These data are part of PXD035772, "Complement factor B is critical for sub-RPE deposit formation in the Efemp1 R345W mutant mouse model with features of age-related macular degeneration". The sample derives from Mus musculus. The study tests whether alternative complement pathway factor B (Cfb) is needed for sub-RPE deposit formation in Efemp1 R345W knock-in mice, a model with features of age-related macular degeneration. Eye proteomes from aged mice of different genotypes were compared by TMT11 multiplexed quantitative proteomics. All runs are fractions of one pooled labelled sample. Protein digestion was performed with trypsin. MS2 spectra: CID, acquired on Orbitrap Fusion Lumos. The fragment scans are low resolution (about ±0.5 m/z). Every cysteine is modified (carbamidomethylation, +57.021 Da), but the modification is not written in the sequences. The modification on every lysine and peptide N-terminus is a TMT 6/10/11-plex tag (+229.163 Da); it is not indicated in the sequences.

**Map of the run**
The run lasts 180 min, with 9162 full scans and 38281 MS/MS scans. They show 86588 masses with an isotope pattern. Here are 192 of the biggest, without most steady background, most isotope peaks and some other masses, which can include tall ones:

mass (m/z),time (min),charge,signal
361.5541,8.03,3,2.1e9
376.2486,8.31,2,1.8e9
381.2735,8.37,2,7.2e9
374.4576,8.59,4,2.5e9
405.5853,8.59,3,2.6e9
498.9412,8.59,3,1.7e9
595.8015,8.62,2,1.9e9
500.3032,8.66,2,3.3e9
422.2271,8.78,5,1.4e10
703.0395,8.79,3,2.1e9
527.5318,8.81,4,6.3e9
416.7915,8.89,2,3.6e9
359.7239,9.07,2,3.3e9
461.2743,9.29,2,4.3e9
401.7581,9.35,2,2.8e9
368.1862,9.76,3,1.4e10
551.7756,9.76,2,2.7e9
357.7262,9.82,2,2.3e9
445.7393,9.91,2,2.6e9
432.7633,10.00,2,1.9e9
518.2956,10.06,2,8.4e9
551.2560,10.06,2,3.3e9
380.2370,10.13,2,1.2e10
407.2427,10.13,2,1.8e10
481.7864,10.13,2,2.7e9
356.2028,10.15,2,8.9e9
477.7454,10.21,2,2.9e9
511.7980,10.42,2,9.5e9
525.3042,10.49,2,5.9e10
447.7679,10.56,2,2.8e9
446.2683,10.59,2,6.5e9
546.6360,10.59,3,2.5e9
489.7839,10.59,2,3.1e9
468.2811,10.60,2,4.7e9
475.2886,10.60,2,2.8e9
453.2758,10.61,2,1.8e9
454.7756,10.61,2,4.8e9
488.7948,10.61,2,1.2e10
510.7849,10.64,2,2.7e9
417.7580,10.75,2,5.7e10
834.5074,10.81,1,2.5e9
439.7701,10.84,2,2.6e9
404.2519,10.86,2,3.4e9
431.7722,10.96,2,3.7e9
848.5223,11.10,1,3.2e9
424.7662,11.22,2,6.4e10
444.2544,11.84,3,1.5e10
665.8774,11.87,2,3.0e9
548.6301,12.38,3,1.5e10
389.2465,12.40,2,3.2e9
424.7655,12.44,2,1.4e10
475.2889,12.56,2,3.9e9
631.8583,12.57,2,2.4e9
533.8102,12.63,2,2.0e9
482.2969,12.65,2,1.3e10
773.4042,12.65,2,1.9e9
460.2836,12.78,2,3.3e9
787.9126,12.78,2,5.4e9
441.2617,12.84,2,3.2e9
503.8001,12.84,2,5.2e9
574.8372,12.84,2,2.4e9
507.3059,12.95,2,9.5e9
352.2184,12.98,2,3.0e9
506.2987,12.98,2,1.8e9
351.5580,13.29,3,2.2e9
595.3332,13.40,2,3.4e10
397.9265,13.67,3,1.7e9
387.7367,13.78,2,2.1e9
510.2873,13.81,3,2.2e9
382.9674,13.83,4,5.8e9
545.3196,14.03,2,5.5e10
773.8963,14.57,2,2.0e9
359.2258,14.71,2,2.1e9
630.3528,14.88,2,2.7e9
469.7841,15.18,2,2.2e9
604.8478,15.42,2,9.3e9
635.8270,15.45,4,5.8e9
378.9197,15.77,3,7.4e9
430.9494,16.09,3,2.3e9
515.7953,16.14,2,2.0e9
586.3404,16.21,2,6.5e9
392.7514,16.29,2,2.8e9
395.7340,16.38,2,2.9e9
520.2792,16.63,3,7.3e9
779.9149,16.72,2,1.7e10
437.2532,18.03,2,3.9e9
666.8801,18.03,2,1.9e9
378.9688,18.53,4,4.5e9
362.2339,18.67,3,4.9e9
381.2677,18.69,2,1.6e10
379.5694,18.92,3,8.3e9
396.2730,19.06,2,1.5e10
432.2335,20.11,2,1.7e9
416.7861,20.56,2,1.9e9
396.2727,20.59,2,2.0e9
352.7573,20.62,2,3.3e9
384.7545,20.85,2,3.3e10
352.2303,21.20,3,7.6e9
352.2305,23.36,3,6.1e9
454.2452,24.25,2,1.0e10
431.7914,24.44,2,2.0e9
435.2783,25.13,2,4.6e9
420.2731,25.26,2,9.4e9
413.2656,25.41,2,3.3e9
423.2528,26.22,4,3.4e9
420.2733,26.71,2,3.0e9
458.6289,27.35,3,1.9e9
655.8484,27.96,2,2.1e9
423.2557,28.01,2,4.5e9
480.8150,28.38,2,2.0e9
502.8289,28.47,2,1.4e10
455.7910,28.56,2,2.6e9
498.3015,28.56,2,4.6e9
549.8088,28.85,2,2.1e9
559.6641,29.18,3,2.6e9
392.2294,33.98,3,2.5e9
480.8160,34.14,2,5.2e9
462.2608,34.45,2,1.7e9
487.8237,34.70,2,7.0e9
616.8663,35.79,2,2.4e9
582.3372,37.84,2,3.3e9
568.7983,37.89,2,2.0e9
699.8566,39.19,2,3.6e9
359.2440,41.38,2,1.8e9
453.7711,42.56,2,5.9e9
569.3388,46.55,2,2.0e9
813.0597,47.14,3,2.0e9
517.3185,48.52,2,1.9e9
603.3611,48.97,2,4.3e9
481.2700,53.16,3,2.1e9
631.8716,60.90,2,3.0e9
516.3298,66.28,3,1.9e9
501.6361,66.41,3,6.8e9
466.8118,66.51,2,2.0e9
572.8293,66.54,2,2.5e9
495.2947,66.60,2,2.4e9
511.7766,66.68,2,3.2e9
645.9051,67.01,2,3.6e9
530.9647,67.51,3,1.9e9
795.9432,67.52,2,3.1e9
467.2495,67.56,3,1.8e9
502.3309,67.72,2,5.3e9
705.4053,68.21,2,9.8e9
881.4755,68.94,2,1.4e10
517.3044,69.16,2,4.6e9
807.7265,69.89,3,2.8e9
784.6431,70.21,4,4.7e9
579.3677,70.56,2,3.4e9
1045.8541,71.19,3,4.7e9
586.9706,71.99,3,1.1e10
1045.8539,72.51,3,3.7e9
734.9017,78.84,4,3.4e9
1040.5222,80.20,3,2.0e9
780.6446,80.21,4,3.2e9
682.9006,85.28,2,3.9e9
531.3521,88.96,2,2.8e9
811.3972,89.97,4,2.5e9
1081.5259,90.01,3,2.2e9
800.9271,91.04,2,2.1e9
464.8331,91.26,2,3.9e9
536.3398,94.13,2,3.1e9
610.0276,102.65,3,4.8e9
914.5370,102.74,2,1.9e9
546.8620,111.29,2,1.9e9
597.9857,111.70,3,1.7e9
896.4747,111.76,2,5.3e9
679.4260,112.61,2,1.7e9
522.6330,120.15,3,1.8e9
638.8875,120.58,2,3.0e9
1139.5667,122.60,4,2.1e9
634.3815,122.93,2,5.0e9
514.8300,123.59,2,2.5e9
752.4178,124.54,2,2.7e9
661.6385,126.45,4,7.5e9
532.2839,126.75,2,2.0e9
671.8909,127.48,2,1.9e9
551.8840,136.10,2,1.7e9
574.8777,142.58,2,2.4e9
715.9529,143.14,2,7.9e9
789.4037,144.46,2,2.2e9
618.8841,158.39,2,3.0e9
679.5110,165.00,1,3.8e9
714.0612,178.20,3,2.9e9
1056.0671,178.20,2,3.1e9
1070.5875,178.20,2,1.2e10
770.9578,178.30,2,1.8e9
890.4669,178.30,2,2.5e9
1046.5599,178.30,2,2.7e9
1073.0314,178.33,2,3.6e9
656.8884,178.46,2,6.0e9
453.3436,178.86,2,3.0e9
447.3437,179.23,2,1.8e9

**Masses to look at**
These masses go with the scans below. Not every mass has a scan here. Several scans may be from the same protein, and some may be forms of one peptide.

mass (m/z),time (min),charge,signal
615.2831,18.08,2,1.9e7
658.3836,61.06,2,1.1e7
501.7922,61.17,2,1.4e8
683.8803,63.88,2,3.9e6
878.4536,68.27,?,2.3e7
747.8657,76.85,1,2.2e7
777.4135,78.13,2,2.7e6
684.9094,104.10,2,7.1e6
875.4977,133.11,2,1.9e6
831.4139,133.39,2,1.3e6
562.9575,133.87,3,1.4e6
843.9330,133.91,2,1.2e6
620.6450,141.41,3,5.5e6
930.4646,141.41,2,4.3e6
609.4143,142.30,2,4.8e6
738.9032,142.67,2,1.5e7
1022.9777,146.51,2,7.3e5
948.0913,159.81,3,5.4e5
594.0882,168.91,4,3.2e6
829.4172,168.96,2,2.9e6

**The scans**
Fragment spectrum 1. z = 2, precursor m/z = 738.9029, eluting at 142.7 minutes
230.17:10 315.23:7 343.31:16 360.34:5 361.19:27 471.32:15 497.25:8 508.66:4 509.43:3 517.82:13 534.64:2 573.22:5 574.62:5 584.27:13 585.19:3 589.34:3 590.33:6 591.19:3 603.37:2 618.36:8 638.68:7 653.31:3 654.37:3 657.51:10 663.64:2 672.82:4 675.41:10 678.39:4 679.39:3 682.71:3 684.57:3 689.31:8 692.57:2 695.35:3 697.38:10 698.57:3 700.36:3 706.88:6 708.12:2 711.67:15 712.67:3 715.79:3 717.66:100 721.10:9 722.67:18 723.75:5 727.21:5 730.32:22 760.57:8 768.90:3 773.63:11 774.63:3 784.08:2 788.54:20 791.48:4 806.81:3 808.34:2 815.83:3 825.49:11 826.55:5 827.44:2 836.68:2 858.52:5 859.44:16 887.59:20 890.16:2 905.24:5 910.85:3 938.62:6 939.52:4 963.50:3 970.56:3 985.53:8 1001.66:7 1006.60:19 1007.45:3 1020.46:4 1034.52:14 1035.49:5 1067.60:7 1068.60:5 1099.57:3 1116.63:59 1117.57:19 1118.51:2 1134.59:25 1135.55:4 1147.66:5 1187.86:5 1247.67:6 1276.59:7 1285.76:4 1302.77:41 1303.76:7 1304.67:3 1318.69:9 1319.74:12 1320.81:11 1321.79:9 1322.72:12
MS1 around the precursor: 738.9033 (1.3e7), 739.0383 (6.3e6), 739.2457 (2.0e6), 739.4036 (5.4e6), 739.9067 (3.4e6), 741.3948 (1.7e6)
Annotation:
y3 361.19
y6 689.31
y8 859.44
y9 1006.60
y10 1134.59
b1 343.31
b2 471.32
b3 618.36
b4 675.41
b5 788.54
b6 887.59
b7 1001.66
b8 1116.63
b10 1302.77
y5-NH3 573.22
b4-H2O 657.51
b8-NH3 1099.57
b10-NH3 1285.76
a1 315.23
a5 760.57
y9 iso1 1007.45
y10 iso1 1135.55
b10 iso1 1303.76
Sequences that fit:
1. IQFGLVNDADR, probability 0.99
From: Fascin-2 (Fscn2, Q32M02)

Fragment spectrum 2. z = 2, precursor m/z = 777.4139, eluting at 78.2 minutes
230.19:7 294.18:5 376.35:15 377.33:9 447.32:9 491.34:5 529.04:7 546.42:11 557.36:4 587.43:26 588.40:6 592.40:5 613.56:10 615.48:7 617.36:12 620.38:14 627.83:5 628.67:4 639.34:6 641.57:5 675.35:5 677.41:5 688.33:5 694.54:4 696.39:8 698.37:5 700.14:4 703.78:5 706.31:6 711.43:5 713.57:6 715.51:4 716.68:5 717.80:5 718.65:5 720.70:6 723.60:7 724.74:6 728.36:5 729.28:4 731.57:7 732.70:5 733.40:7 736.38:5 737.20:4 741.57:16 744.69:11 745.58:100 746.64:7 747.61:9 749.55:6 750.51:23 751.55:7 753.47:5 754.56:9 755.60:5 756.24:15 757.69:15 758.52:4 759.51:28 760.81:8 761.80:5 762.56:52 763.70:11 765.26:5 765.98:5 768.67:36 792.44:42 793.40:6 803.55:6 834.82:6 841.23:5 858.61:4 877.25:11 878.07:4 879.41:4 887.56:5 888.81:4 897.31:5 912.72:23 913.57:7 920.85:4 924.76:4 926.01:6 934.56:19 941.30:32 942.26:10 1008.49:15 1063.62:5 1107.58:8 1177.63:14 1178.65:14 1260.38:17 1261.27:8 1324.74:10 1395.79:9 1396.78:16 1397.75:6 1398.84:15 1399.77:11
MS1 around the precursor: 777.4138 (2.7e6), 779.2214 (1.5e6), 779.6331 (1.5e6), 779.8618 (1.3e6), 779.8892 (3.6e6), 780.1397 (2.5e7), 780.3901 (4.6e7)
Annotation:
y1 376.35
y2 447.32
y3 546.42
y4 675.35
y5 762.56
y7 934.56
y8 1063.62
y9 1177.63
b1 377.33
b2 491.34
b3 620.38
b4 677.41
b5 792.44
b6 879.41
b7 1008.49
b8 1107.58
b9 1178.65
y5-NH3 745.58
a3 592.40
precursor-H2O²⁺ 768.67
y5-NH3 iso1 746.64
y5 iso1 763.70
b5 iso1 793.40
Sequences that fit:
1. FNEGDSEVAK, probability 0.99
From: Isoform Beta of E3 ubiquitin-protein ligase TRIM33 (Trim33, Q99PP7-2)

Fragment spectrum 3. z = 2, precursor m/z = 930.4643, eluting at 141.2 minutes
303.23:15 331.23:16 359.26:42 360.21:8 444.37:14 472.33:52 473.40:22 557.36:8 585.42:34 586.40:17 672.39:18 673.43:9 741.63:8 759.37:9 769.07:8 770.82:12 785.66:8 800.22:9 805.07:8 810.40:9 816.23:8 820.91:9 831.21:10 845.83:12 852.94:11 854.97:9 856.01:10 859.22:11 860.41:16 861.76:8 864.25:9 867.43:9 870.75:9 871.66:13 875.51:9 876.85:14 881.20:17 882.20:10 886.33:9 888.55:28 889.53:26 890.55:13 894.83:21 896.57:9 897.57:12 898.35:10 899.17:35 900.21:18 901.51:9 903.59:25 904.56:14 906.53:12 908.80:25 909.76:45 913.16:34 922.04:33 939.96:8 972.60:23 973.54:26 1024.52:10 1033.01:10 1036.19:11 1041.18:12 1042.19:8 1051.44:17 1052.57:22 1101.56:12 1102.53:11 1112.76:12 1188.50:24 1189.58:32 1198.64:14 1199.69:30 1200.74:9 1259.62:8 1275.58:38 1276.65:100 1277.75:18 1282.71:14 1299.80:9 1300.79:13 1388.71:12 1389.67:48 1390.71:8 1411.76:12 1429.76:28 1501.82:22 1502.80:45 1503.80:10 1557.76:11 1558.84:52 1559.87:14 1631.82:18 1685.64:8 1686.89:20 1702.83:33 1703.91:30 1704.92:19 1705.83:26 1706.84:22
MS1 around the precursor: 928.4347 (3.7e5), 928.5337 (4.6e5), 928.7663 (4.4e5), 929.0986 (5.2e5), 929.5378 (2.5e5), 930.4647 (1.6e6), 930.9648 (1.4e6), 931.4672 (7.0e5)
Annotation:
y2 303.23
y7 972.60
y8 1101.56
y9 1188.50
y10 1275.58
y11 1388.71
y12 1501.82
b1 359.26
b2 472.33
b3 585.42
b4 672.39
b5 759.37
b6 888.55
b8 1198.64
b9 1299.80
b11 1557.76
b5-H2O 741.63
a1 331.23
a2 444.37
a3 557.36
b1 iso1 360.21
b2 iso1 473.40
b3 iso1 586.40
b4 iso1 673.43
Sequences that fit:
1. ELISSEYFTEEQR, probability 0.99
From: Plectin (Plec, Q9QXS1)

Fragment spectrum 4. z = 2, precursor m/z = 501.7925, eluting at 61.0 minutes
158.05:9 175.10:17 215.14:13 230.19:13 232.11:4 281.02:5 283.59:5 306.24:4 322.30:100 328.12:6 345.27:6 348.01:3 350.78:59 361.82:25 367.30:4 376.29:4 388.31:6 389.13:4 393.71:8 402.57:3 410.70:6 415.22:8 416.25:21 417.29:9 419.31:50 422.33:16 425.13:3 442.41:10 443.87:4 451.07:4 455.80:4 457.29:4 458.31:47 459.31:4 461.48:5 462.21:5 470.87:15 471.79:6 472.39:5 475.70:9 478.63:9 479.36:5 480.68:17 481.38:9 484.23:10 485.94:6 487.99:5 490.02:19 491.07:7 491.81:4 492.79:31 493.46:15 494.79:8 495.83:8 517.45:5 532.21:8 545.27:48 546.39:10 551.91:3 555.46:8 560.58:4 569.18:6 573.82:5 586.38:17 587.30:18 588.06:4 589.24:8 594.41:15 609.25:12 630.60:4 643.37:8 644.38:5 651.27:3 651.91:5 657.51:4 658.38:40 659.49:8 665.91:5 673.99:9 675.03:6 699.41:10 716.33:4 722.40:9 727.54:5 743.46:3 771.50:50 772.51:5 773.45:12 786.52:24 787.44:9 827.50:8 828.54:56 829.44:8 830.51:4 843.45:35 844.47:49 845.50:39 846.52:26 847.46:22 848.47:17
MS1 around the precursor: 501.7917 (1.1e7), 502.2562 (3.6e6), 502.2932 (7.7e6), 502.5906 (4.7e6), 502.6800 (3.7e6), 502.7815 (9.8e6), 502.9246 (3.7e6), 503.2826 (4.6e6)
Annotation:
y1 175.10
y2 232.11
y3 345.27
y4 458.31
y5 587.30
y6 716.33
b2 416.25
b3 545.27
b4 658.38
b5 771.50
b6 828.54
y2-NH3 215.14
y6-NH3 699.41
a2 388.31
a5 743.46
precursor-H2O²⁺ 492.79
y4 iso1 459.31
b3 iso1 546.39
b4 iso1 659.49
b5 iso1 772.51
b6 iso1 829.44
Sequences that fit:
1. GEELIGR, probability 0.50
2. GEELLGR, probability 0.50
From: ATP synthase F(1) complex subunit alpha, mitochondrial (Atp5f1a, Q03265) (or a close relative)

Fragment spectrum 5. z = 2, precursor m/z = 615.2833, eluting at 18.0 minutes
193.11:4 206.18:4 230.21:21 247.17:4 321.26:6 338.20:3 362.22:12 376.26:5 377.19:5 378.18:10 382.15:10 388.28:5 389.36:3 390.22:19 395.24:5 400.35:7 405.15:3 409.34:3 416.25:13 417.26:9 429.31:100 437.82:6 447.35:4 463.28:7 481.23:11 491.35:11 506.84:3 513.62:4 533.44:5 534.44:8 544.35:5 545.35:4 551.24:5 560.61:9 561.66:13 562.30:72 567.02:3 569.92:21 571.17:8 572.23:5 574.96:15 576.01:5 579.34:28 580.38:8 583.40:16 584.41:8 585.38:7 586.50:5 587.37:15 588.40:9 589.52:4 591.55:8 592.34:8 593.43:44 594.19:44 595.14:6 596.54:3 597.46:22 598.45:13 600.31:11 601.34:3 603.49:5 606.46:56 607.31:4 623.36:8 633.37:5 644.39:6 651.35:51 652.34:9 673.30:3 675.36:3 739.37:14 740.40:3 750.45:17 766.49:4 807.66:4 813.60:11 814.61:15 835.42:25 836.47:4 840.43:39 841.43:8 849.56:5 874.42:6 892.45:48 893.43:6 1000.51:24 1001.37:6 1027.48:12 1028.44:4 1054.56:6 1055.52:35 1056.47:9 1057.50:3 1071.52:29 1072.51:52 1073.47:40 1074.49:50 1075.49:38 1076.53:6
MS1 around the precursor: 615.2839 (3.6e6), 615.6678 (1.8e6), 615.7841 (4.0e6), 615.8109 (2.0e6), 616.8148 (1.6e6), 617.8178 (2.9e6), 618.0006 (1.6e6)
Annotation:
y2 338.20
y3 395.24
y5 579.34
y6 739.37
y7 840.43
b1 390.22
b2 491.35
b3 651.35
b5 835.42
b6 892.45
b7 1055.52
y2-NH3 321.26
y3-NH3 378.18
y5-NH3 562.30
b3-H2O 633.37
b6-H2O 874.42
a1 362.22
a2 463.28
a3 623.36
a7 1027.48
precursor-H2O²⁺ 606.46
y5 iso1 580.38
b3 iso1 652.34
y6 iso1 740.40
b5 iso1 836.47
y7 iso1 841.43
b6 iso1 893.43
b7 iso1 1056.47
Sequences that fit:
1. CTCPSGYR, probability 0.99
From: Fibulin-7 (Fbln7, Q501P1)

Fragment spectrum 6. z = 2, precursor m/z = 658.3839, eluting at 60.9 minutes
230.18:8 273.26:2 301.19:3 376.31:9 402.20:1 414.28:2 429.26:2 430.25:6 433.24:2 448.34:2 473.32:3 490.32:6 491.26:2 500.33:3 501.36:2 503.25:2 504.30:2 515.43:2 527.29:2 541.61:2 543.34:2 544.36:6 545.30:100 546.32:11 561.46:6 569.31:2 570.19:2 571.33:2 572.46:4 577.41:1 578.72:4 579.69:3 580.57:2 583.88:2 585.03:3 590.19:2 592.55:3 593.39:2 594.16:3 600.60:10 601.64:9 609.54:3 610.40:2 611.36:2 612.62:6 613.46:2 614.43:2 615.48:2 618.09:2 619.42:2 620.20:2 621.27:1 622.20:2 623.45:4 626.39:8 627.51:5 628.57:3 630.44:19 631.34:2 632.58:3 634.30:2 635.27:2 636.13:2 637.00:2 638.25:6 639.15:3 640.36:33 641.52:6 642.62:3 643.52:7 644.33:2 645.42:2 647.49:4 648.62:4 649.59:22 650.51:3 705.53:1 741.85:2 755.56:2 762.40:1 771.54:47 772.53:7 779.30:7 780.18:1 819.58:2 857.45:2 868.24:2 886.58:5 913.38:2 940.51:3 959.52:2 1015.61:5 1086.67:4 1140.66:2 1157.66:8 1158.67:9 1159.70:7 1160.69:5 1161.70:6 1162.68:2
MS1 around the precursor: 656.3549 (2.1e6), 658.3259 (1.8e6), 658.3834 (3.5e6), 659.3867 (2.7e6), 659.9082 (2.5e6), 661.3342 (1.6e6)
Annotation:
y1 376.31
y2 490.32
y3 561.46
y5 771.54
y6 886.58
y7 1015.61
b1 301.19
b2 430.25
b3 545.30
b7 940.51
y2-NH3 473.32
y3-NH3 544.36
b4-H2O 640.36
a1 273.26
a4 630.44
precursor-H2O²⁺ 649.59
y2 iso1 491.26
b3 iso1 546.32
b4-H2O iso1 641.52
y5 iso1 772.53
Sequences that fit:
1. AEDIPANK, probability 0.95
From: Solute carrier family 15 member 2 (Slc15a2, Q9ES07)

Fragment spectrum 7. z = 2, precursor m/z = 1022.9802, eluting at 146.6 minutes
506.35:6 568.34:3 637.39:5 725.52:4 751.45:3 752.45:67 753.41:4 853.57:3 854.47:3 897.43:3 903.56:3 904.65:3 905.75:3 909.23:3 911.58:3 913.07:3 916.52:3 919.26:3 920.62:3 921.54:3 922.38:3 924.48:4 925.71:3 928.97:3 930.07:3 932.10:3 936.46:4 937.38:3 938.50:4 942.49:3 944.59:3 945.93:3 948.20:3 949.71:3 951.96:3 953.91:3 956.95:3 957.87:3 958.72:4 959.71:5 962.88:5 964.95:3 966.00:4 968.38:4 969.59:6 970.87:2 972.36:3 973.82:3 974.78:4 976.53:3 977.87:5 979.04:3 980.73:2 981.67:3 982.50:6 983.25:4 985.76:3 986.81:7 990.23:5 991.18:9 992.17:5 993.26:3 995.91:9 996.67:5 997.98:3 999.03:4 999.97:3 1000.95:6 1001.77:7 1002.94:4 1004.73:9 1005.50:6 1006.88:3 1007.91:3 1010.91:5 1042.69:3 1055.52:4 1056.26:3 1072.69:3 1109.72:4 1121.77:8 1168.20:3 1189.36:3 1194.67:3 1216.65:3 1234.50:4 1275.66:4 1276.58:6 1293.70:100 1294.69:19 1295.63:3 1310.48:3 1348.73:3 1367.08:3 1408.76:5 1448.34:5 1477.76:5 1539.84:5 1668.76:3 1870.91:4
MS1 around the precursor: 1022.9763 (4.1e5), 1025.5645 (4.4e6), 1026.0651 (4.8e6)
Annotation:
y4 568.34
y7 924.48
y11 1293.70
y12 1408.76
y13 1539.84
y14 1668.76
b2 506.35
b3 637.39
b4 752.45
b6 936.46
b8 1121.77
b10 1348.73
b11 1477.76
b14 1870.91
y11-H2O 1275.66
b9-H2O 1216.65
b4 iso1 753.41
b6 iso1 937.38
y11 iso1 1294.69
Sequences that fit:
1. FEMDPSGQLNEYTER, probability 0.99
From: Splicing factor 3B subunit 3 (Sf3b3, Q921M3)

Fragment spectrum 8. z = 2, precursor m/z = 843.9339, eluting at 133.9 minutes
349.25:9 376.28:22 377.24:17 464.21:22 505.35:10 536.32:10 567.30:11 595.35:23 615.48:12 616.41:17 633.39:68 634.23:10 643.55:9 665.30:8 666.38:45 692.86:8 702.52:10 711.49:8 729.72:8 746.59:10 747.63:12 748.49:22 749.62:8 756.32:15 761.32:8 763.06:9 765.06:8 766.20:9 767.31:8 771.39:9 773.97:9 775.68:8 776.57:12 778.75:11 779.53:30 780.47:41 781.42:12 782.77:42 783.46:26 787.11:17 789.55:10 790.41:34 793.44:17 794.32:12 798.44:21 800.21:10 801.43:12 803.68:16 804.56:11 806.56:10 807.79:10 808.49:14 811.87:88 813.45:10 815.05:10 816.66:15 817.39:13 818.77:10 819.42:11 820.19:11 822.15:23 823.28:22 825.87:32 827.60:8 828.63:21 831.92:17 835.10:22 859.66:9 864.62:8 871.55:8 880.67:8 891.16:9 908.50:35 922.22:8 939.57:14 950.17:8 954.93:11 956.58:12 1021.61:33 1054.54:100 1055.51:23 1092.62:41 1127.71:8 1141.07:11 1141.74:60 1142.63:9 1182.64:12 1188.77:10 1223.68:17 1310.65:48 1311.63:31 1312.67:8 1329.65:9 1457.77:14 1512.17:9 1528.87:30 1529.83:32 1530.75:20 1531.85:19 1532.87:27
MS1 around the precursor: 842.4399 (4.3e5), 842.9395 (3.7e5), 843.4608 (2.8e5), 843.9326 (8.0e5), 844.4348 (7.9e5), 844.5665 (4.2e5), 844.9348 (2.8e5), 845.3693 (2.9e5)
Annotation:
y1 376.28
y2 505.35
y3 633.39
y4 748.49
y5 908.50
y6 1021.61
y7 1092.62
y8 1223.68
y9 1310.65
b1 377.24
b2 464.21
b3 595.35
b4 666.38
b5 779.53
b6 939.57
b7 1054.54
b8 1182.64
y3-NH3 616.41
b5-H2O 761.32
a1 349.25
a3 567.30
precursor-H2O²⁺ 835.10
y3 iso1 634.23
y4 iso1 749.62
b7 iso1 1055.51
Sequences that fit:
1. FSMALCDQEK, probability 0.99
From: Cytosolic phospholipase A2 (Pla2g4a, P47713)

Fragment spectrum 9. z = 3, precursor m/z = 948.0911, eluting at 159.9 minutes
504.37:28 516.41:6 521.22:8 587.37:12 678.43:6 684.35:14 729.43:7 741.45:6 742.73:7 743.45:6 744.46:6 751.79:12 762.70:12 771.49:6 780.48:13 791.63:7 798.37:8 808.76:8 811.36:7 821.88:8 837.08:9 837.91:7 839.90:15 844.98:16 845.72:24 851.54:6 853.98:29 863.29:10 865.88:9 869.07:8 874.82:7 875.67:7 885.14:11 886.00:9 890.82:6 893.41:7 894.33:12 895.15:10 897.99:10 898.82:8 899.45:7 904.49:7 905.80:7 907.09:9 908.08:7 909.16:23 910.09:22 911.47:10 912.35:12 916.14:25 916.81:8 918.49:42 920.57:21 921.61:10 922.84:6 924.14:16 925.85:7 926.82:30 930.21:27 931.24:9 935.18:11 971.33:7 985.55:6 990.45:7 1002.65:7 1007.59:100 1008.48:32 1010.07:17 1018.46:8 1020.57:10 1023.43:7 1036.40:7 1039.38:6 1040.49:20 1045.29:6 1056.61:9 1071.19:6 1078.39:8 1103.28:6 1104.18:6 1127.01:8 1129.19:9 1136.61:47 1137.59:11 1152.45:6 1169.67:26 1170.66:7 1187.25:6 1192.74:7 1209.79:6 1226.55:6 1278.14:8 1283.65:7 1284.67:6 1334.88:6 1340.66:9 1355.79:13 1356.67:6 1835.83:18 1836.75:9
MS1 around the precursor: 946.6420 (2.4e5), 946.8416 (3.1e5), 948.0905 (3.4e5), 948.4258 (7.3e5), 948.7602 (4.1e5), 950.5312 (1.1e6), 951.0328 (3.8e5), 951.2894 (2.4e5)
Annotation:
y4 516.41
y5 587.37
y8 1007.59
y9 1136.61
y10 1283.65
y11 1340.66
y13²⁺ 808.76
b3 684.35
b4 741.45
b5 798.37
b6 912.35
b7 1040.49
b8 1169.67
b9 1226.55
b10 1355.79
b11²⁺ 751.79
b13²⁺ 853.98
b14 1835.83
b14²⁺ 918.49
b20²⁺ 1278.14
b21²⁺ 1334.88
b12-H2O²⁺ 771.49
b13-H2O²⁺ 844.98
y8²⁺ or b2-NH3 504.37
b5-H2O or b12²⁺ 780.48
y8 iso1 1008.48
y9 iso1 1137.59
b8 iso1 1170.66
y10 iso1 1284.67
b10 iso1 1356.67
b14 iso1 1836.75
Sequences that fit:
1. YQYGGNQEGEM(ox)GFEPCYAEVLR, probability 0.99
From: Ectonucleoside triphosphate diphosphohydrolase 5 (Entpd5, Q9WUZ9)

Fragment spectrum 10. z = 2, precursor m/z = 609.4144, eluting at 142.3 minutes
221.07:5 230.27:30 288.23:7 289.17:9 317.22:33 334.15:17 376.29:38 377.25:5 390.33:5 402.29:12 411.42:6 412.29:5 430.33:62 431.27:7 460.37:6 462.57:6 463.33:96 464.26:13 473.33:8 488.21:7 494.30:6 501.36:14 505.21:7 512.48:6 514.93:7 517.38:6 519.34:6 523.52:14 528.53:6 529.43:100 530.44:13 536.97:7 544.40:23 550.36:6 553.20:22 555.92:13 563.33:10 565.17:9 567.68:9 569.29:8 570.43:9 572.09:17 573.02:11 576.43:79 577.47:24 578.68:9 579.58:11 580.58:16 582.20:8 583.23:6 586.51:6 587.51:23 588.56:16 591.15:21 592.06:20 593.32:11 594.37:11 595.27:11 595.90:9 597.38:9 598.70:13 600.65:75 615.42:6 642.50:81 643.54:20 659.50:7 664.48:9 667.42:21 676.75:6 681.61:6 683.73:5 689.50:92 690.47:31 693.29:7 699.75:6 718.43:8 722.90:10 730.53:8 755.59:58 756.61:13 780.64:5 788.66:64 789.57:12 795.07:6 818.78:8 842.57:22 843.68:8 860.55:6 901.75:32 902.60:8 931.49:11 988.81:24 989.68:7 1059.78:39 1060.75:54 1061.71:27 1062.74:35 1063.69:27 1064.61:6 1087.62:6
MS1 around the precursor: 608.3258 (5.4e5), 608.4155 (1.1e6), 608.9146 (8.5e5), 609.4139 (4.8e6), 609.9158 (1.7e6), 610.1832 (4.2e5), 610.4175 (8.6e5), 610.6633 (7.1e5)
Annotation:
y1 376.29
y2 463.33
y3 576.43
y4 689.50
y5 788.66
y6 901.75
b1 317.22
b2 430.33
b3 529.43
b4 642.50
b5 755.59
b6 842.57
a1 289.17
a2 402.29
a3 501.36
precursor-H2O²⁺ 600.65
y1 iso1 377.25
b2 iso1 431.27
y2 iso1 464.26
b3 iso1 530.44
y3 iso1 577.47
b4 iso1 643.54
y4 iso1 690.47
b5 iso1 756.61
y5 iso1 789.57
b6 iso1 843.68
y6 iso1 902.60
Sequences that fit:
1. SLVLISK, probability 0.50
2. SLVLLSK, probability 0.50
From: Synaptotagmin-16 (Syt16, Q7TN83) (or a close relative)

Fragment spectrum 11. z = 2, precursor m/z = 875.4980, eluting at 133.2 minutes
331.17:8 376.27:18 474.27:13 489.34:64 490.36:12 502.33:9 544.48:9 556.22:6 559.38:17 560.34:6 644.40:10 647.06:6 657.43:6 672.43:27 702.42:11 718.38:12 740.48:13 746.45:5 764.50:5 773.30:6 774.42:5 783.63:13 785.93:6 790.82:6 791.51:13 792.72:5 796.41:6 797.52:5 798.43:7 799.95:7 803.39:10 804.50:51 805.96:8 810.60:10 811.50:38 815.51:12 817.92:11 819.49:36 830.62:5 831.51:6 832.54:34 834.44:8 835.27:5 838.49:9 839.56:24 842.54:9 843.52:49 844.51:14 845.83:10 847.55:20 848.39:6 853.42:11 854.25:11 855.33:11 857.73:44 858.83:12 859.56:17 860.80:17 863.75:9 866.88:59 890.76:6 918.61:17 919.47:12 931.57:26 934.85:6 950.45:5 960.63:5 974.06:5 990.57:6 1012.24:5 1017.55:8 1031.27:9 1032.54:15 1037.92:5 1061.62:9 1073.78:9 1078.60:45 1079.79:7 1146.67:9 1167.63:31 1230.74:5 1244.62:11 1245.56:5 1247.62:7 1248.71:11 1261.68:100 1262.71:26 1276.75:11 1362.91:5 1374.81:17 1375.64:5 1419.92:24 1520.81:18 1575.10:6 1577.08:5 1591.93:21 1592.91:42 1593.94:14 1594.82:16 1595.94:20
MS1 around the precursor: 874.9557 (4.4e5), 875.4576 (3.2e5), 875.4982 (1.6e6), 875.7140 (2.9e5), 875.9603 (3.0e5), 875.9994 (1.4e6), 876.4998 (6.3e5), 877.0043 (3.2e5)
Annotation:
y1 376.27
y2 489.34
y4 718.38
y5 832.54
y6 931.57
y7 1078.60
y9 1248.71
y10 1362.91
y11 1419.92
b1 331.17
b3 502.33
b4 559.38
b5 672.43
b6 819.49
b7 918.61
b8 1032.54
b9 1146.67
b10 1261.68
b11 1374.81
y5-NH3 815.51
y7-NH3 1061.62
y9-H2O 1230.74
b10-NH3 1244.62
a3 474.27
a5 644.40
a6 791.51
precursor-H2O²⁺ 866.88
y2 iso1 490.36
b4 iso1 560.34
b7 iso1 919.47
y7 iso1 1079.79
b10-NH3 iso1 1245.56
b10 iso1 1262.71
b11 iso1 1375.64
Sequences that fit:
1. TGNGLFVNNDLK, probability 0.99
From: Alpha-1-antitrypsin 1-1 (Serpina1a, P07758) (or a close relative)

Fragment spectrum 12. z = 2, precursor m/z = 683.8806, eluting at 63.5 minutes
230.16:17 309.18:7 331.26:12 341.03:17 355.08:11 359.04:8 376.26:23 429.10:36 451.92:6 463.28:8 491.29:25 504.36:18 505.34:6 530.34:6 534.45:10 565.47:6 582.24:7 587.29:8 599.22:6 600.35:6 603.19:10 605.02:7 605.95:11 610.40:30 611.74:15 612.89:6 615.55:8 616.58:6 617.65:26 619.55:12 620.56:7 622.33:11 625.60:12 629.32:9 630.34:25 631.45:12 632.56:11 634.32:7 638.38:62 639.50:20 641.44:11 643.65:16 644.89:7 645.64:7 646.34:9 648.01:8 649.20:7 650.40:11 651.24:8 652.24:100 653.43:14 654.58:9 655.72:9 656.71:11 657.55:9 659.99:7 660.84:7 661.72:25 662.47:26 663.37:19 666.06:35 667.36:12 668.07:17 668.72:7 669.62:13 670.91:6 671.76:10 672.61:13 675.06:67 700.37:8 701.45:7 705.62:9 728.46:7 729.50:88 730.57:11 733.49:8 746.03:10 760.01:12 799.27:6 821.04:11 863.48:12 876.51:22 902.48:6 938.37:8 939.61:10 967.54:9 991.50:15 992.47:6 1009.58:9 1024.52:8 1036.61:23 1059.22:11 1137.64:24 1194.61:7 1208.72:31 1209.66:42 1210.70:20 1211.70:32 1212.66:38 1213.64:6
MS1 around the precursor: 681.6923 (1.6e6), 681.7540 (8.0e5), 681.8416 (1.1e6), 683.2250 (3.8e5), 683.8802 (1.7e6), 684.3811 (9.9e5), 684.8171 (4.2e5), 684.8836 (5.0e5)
Annotation:
y1 376.26
y2 504.36
y4 729.50
y5 876.51
y6 1036.61
b1 331.26
b2 491.29
b3 638.38
b5 863.48
b6 991.50
a2 463.28
a3 610.40
precursor-H2O²⁺ 675.06
y2 iso1 505.34
b3 iso1 639.50
y4 iso1 730.57
b6 iso1 992.47
Sequences that fit:
1. TCFPQQK, probability 0.95
From: Dystrobrevin beta (Dtnb, O70585)

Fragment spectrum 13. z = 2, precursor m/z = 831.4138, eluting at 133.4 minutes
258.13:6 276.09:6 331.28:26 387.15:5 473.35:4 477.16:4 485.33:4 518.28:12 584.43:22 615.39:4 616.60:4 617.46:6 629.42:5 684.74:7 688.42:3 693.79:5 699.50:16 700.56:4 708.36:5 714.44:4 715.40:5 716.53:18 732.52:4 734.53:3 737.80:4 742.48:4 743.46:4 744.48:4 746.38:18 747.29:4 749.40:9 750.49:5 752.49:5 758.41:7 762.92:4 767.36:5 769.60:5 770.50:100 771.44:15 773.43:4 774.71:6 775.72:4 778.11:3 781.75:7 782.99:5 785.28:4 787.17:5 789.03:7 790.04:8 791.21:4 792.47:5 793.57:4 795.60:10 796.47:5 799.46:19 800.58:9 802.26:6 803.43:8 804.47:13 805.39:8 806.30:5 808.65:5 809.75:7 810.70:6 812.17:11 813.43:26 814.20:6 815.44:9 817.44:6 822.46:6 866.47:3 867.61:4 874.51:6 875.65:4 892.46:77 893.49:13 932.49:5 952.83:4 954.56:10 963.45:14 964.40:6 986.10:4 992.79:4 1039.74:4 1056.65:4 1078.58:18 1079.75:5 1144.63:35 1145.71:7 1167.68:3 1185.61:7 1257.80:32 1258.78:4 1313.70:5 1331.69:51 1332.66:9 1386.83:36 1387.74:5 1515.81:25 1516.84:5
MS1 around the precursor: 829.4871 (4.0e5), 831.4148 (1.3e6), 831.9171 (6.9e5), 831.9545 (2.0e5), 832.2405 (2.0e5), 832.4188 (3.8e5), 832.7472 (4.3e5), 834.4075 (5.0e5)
Annotation:
y4 518.28
y5 708.36
y6 795.60
y7 892.46
y8 963.45
y9 1078.58
y12 1331.69
b1 331.28
b3 485.33
b4 584.43
b5 699.50
b6 770.50
b7 867.61
b8 954.56
b9 1144.63
b10 1257.80
b11 1386.83
b12 1515.81
y2-H2O 258.13
y7-H2O 874.51
y12-H2O 1313.70
b6-H2O 752.49
a6 742.48
b5 iso1 700.56
b6 iso1 771.44
y6 iso1 796.47
y7 iso1 893.49
y8 iso1 964.40
y9 iso1 1079.75
b9 iso1 1145.71
b10 iso1 1258.78
y12 iso1 1332.66
b11 iso1 1387.74
b12 iso1 1516.84
Sequences that fit:
1. TPGVDAPSW(kyn)LEEQ, probability 0.90
From: Arfaptin-1 (Arfip1, G5E8V9)

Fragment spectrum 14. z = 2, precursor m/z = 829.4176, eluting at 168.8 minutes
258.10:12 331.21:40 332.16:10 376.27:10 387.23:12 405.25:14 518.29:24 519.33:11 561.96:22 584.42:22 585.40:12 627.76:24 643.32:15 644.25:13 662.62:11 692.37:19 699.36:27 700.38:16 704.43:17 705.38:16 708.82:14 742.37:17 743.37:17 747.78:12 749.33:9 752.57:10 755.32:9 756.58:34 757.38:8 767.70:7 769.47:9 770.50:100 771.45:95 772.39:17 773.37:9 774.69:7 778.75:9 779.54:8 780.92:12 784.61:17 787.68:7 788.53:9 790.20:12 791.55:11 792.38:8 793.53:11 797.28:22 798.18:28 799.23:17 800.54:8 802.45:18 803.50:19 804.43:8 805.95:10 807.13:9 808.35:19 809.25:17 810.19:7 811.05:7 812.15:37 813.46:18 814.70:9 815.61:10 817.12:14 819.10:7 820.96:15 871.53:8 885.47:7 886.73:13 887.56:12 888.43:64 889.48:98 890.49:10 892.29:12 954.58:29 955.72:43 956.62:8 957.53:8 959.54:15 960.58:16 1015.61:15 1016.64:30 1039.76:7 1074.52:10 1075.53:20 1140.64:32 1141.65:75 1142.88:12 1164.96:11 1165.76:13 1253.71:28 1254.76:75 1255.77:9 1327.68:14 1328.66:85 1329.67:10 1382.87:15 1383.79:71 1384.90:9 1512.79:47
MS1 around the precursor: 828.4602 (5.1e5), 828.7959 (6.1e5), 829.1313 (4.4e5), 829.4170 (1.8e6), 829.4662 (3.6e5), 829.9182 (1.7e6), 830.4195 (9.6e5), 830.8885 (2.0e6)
Compared with scan 13, the neutral mass is about 3.99 Da lighter. Shared peaks include that scan's b1, b4, b5, b6, b8 and y4. Shifted by that mass: scan 13's b9 to 1140.64, b10 to 1253.71, b11 to 1382.87, y5 to 704.43, y7 to 888.43.
Annotation:
y3 405.25
y4 518.29
y5 704.43
y7 888.43
y8 959.54
y9 1074.52
y12 1327.68
b1 331.21
b4 584.42
b5 699.36
b6 770.50
b8 954.58
b9 1140.64
b10 1253.71
b11 1382.87
y2-H2O 258.10
y3-H2O 387.23
y7-NH3 871.53
y4 iso1 519.33
b5 iso1 700.38
Sequences that fit:
1. TPGVDAPSWLEEQ, probability 0.99
From: Arfaptin-1 (Arfip1, G5E8V9)

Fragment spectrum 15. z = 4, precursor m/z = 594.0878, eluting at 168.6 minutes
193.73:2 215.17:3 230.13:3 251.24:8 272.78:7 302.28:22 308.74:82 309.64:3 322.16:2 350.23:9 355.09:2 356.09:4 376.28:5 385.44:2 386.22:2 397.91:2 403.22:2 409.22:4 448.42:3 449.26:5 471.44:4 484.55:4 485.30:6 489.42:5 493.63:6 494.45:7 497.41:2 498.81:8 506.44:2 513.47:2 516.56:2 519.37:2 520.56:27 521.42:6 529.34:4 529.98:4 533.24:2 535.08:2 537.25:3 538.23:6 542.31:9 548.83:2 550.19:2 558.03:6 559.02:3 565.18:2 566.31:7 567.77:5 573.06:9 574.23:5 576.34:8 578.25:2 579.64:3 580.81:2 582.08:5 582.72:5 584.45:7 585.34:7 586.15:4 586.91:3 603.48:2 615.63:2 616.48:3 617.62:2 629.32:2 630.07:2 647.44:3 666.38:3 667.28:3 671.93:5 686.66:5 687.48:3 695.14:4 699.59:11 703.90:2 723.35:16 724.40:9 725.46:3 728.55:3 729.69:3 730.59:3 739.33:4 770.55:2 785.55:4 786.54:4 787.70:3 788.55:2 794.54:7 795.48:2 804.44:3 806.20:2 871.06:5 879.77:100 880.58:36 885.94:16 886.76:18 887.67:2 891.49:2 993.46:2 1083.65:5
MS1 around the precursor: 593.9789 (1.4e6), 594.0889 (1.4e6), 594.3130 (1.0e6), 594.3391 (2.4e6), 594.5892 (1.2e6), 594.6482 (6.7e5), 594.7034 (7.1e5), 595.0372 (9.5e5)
Annotation:
y1 376.28
y3²⁺ 302.28
y8²⁺ 573.06
y14²⁺ 879.77
b2²⁺ 251.24
b3²⁺ 308.74
b14²⁺ 885.94
Sequences that fit:
1. RDDPSGQMLLLLSDARK, probability 0.99
From: Plectin (Plec, Q9QXS1)

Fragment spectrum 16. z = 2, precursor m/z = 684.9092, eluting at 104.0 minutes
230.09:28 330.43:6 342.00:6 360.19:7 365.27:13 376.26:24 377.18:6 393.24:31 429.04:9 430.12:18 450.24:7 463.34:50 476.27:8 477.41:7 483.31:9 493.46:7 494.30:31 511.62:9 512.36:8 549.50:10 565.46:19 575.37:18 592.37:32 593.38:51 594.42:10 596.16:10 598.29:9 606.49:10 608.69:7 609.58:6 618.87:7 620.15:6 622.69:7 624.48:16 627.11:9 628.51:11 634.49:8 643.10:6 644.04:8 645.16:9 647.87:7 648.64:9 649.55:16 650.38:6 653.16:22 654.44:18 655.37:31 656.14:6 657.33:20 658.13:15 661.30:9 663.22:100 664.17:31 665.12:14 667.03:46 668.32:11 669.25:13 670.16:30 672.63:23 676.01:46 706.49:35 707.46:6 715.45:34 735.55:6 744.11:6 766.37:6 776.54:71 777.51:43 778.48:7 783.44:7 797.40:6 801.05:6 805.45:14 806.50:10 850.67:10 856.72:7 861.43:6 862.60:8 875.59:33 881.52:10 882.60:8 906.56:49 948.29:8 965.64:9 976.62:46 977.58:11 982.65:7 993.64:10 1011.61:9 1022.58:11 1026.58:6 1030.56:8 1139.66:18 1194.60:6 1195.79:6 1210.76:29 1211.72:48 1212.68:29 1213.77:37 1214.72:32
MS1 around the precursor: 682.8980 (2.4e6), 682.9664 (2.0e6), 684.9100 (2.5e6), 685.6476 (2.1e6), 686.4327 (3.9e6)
Annotation:
y1 376.26
y2 463.34
y3 592.37
y4 663.22
y5 776.54
y6 875.59
y7 976.62
b1 393.24
b2 494.30
b3 593.38
b4 706.49
b6 906.56
b7 993.64
b2-H2O 476.27
a1 365.27
a3 565.46
b3-H2O or y3-NH3 575.37
precursor-H2O²⁺ 676.01
y1 iso1 377.18
b3 iso1 594.42
y4 iso1 664.17
b4 iso1 707.46
y7 iso1 977.58
Sequences that fit:
1. YTVLAESK, probability 0.99
From: Splicing factor, suppressor of white-apricot homolog (Sfswap, Q3USH5)

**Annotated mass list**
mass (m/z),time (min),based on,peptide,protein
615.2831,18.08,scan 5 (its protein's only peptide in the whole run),CTCPSGYR,Fbln7 (rests on one peptide)
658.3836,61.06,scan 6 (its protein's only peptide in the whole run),AEDIPANK,Slc15a2 (rests on one peptide)
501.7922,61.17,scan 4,GEELIGR (I or L uncertain),Atp5f1a (or a close relative)
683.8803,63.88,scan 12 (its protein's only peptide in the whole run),TCFPQQK,Dtnb (rests on one peptide)
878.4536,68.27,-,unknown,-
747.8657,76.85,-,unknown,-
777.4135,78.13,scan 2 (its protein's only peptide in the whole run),FNEGDSEVAK,Trim33 (rests on one peptide)
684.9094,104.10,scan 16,YTVLAESK,Sfswap
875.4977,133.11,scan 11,TGNGLFVNNDLK,Serpina1a (or a close relative)
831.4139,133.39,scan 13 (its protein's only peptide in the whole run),TPGVDAPSW(kyn)LEEQ,Arfip1 (rests on one peptide)
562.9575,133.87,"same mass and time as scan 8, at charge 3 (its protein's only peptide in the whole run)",FSMALCDQEK,Pla2g4a (rests on one peptide)
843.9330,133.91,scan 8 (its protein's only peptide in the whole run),FSMALCDQEK,Pla2g4a (rests on one peptide)
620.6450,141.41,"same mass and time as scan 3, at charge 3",ELISSEYFTEEQR,Plec
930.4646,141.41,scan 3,ELISSEYFTEEQR,Plec
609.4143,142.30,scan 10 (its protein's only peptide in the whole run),SLVLISK (I or L uncertain),Syt16 (or a close relative) (rests on one peptide)
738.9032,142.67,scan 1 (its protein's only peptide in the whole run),IQFGLVNDADR,Fscn2 (rests on one peptide)
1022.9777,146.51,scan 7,FEMDPSGQLNEYTER,Sf3b3
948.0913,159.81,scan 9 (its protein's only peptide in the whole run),YQYGGNQEGEM(ox)GFEPCYAEVLR,Entpd5 (rests on one peptide)
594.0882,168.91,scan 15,RDDPSGQMLLLLSDARK,Plec
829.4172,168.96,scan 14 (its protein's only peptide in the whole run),TPGVDAPSWLEEQ,Arfip1 (rests on one peptide)

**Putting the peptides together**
- Scans 3 and 15: 2 peptides of Plectin (Plec, Q9QXS1). These scans cover residues 3399-3411 and 4010-4026 of its 4691 residues.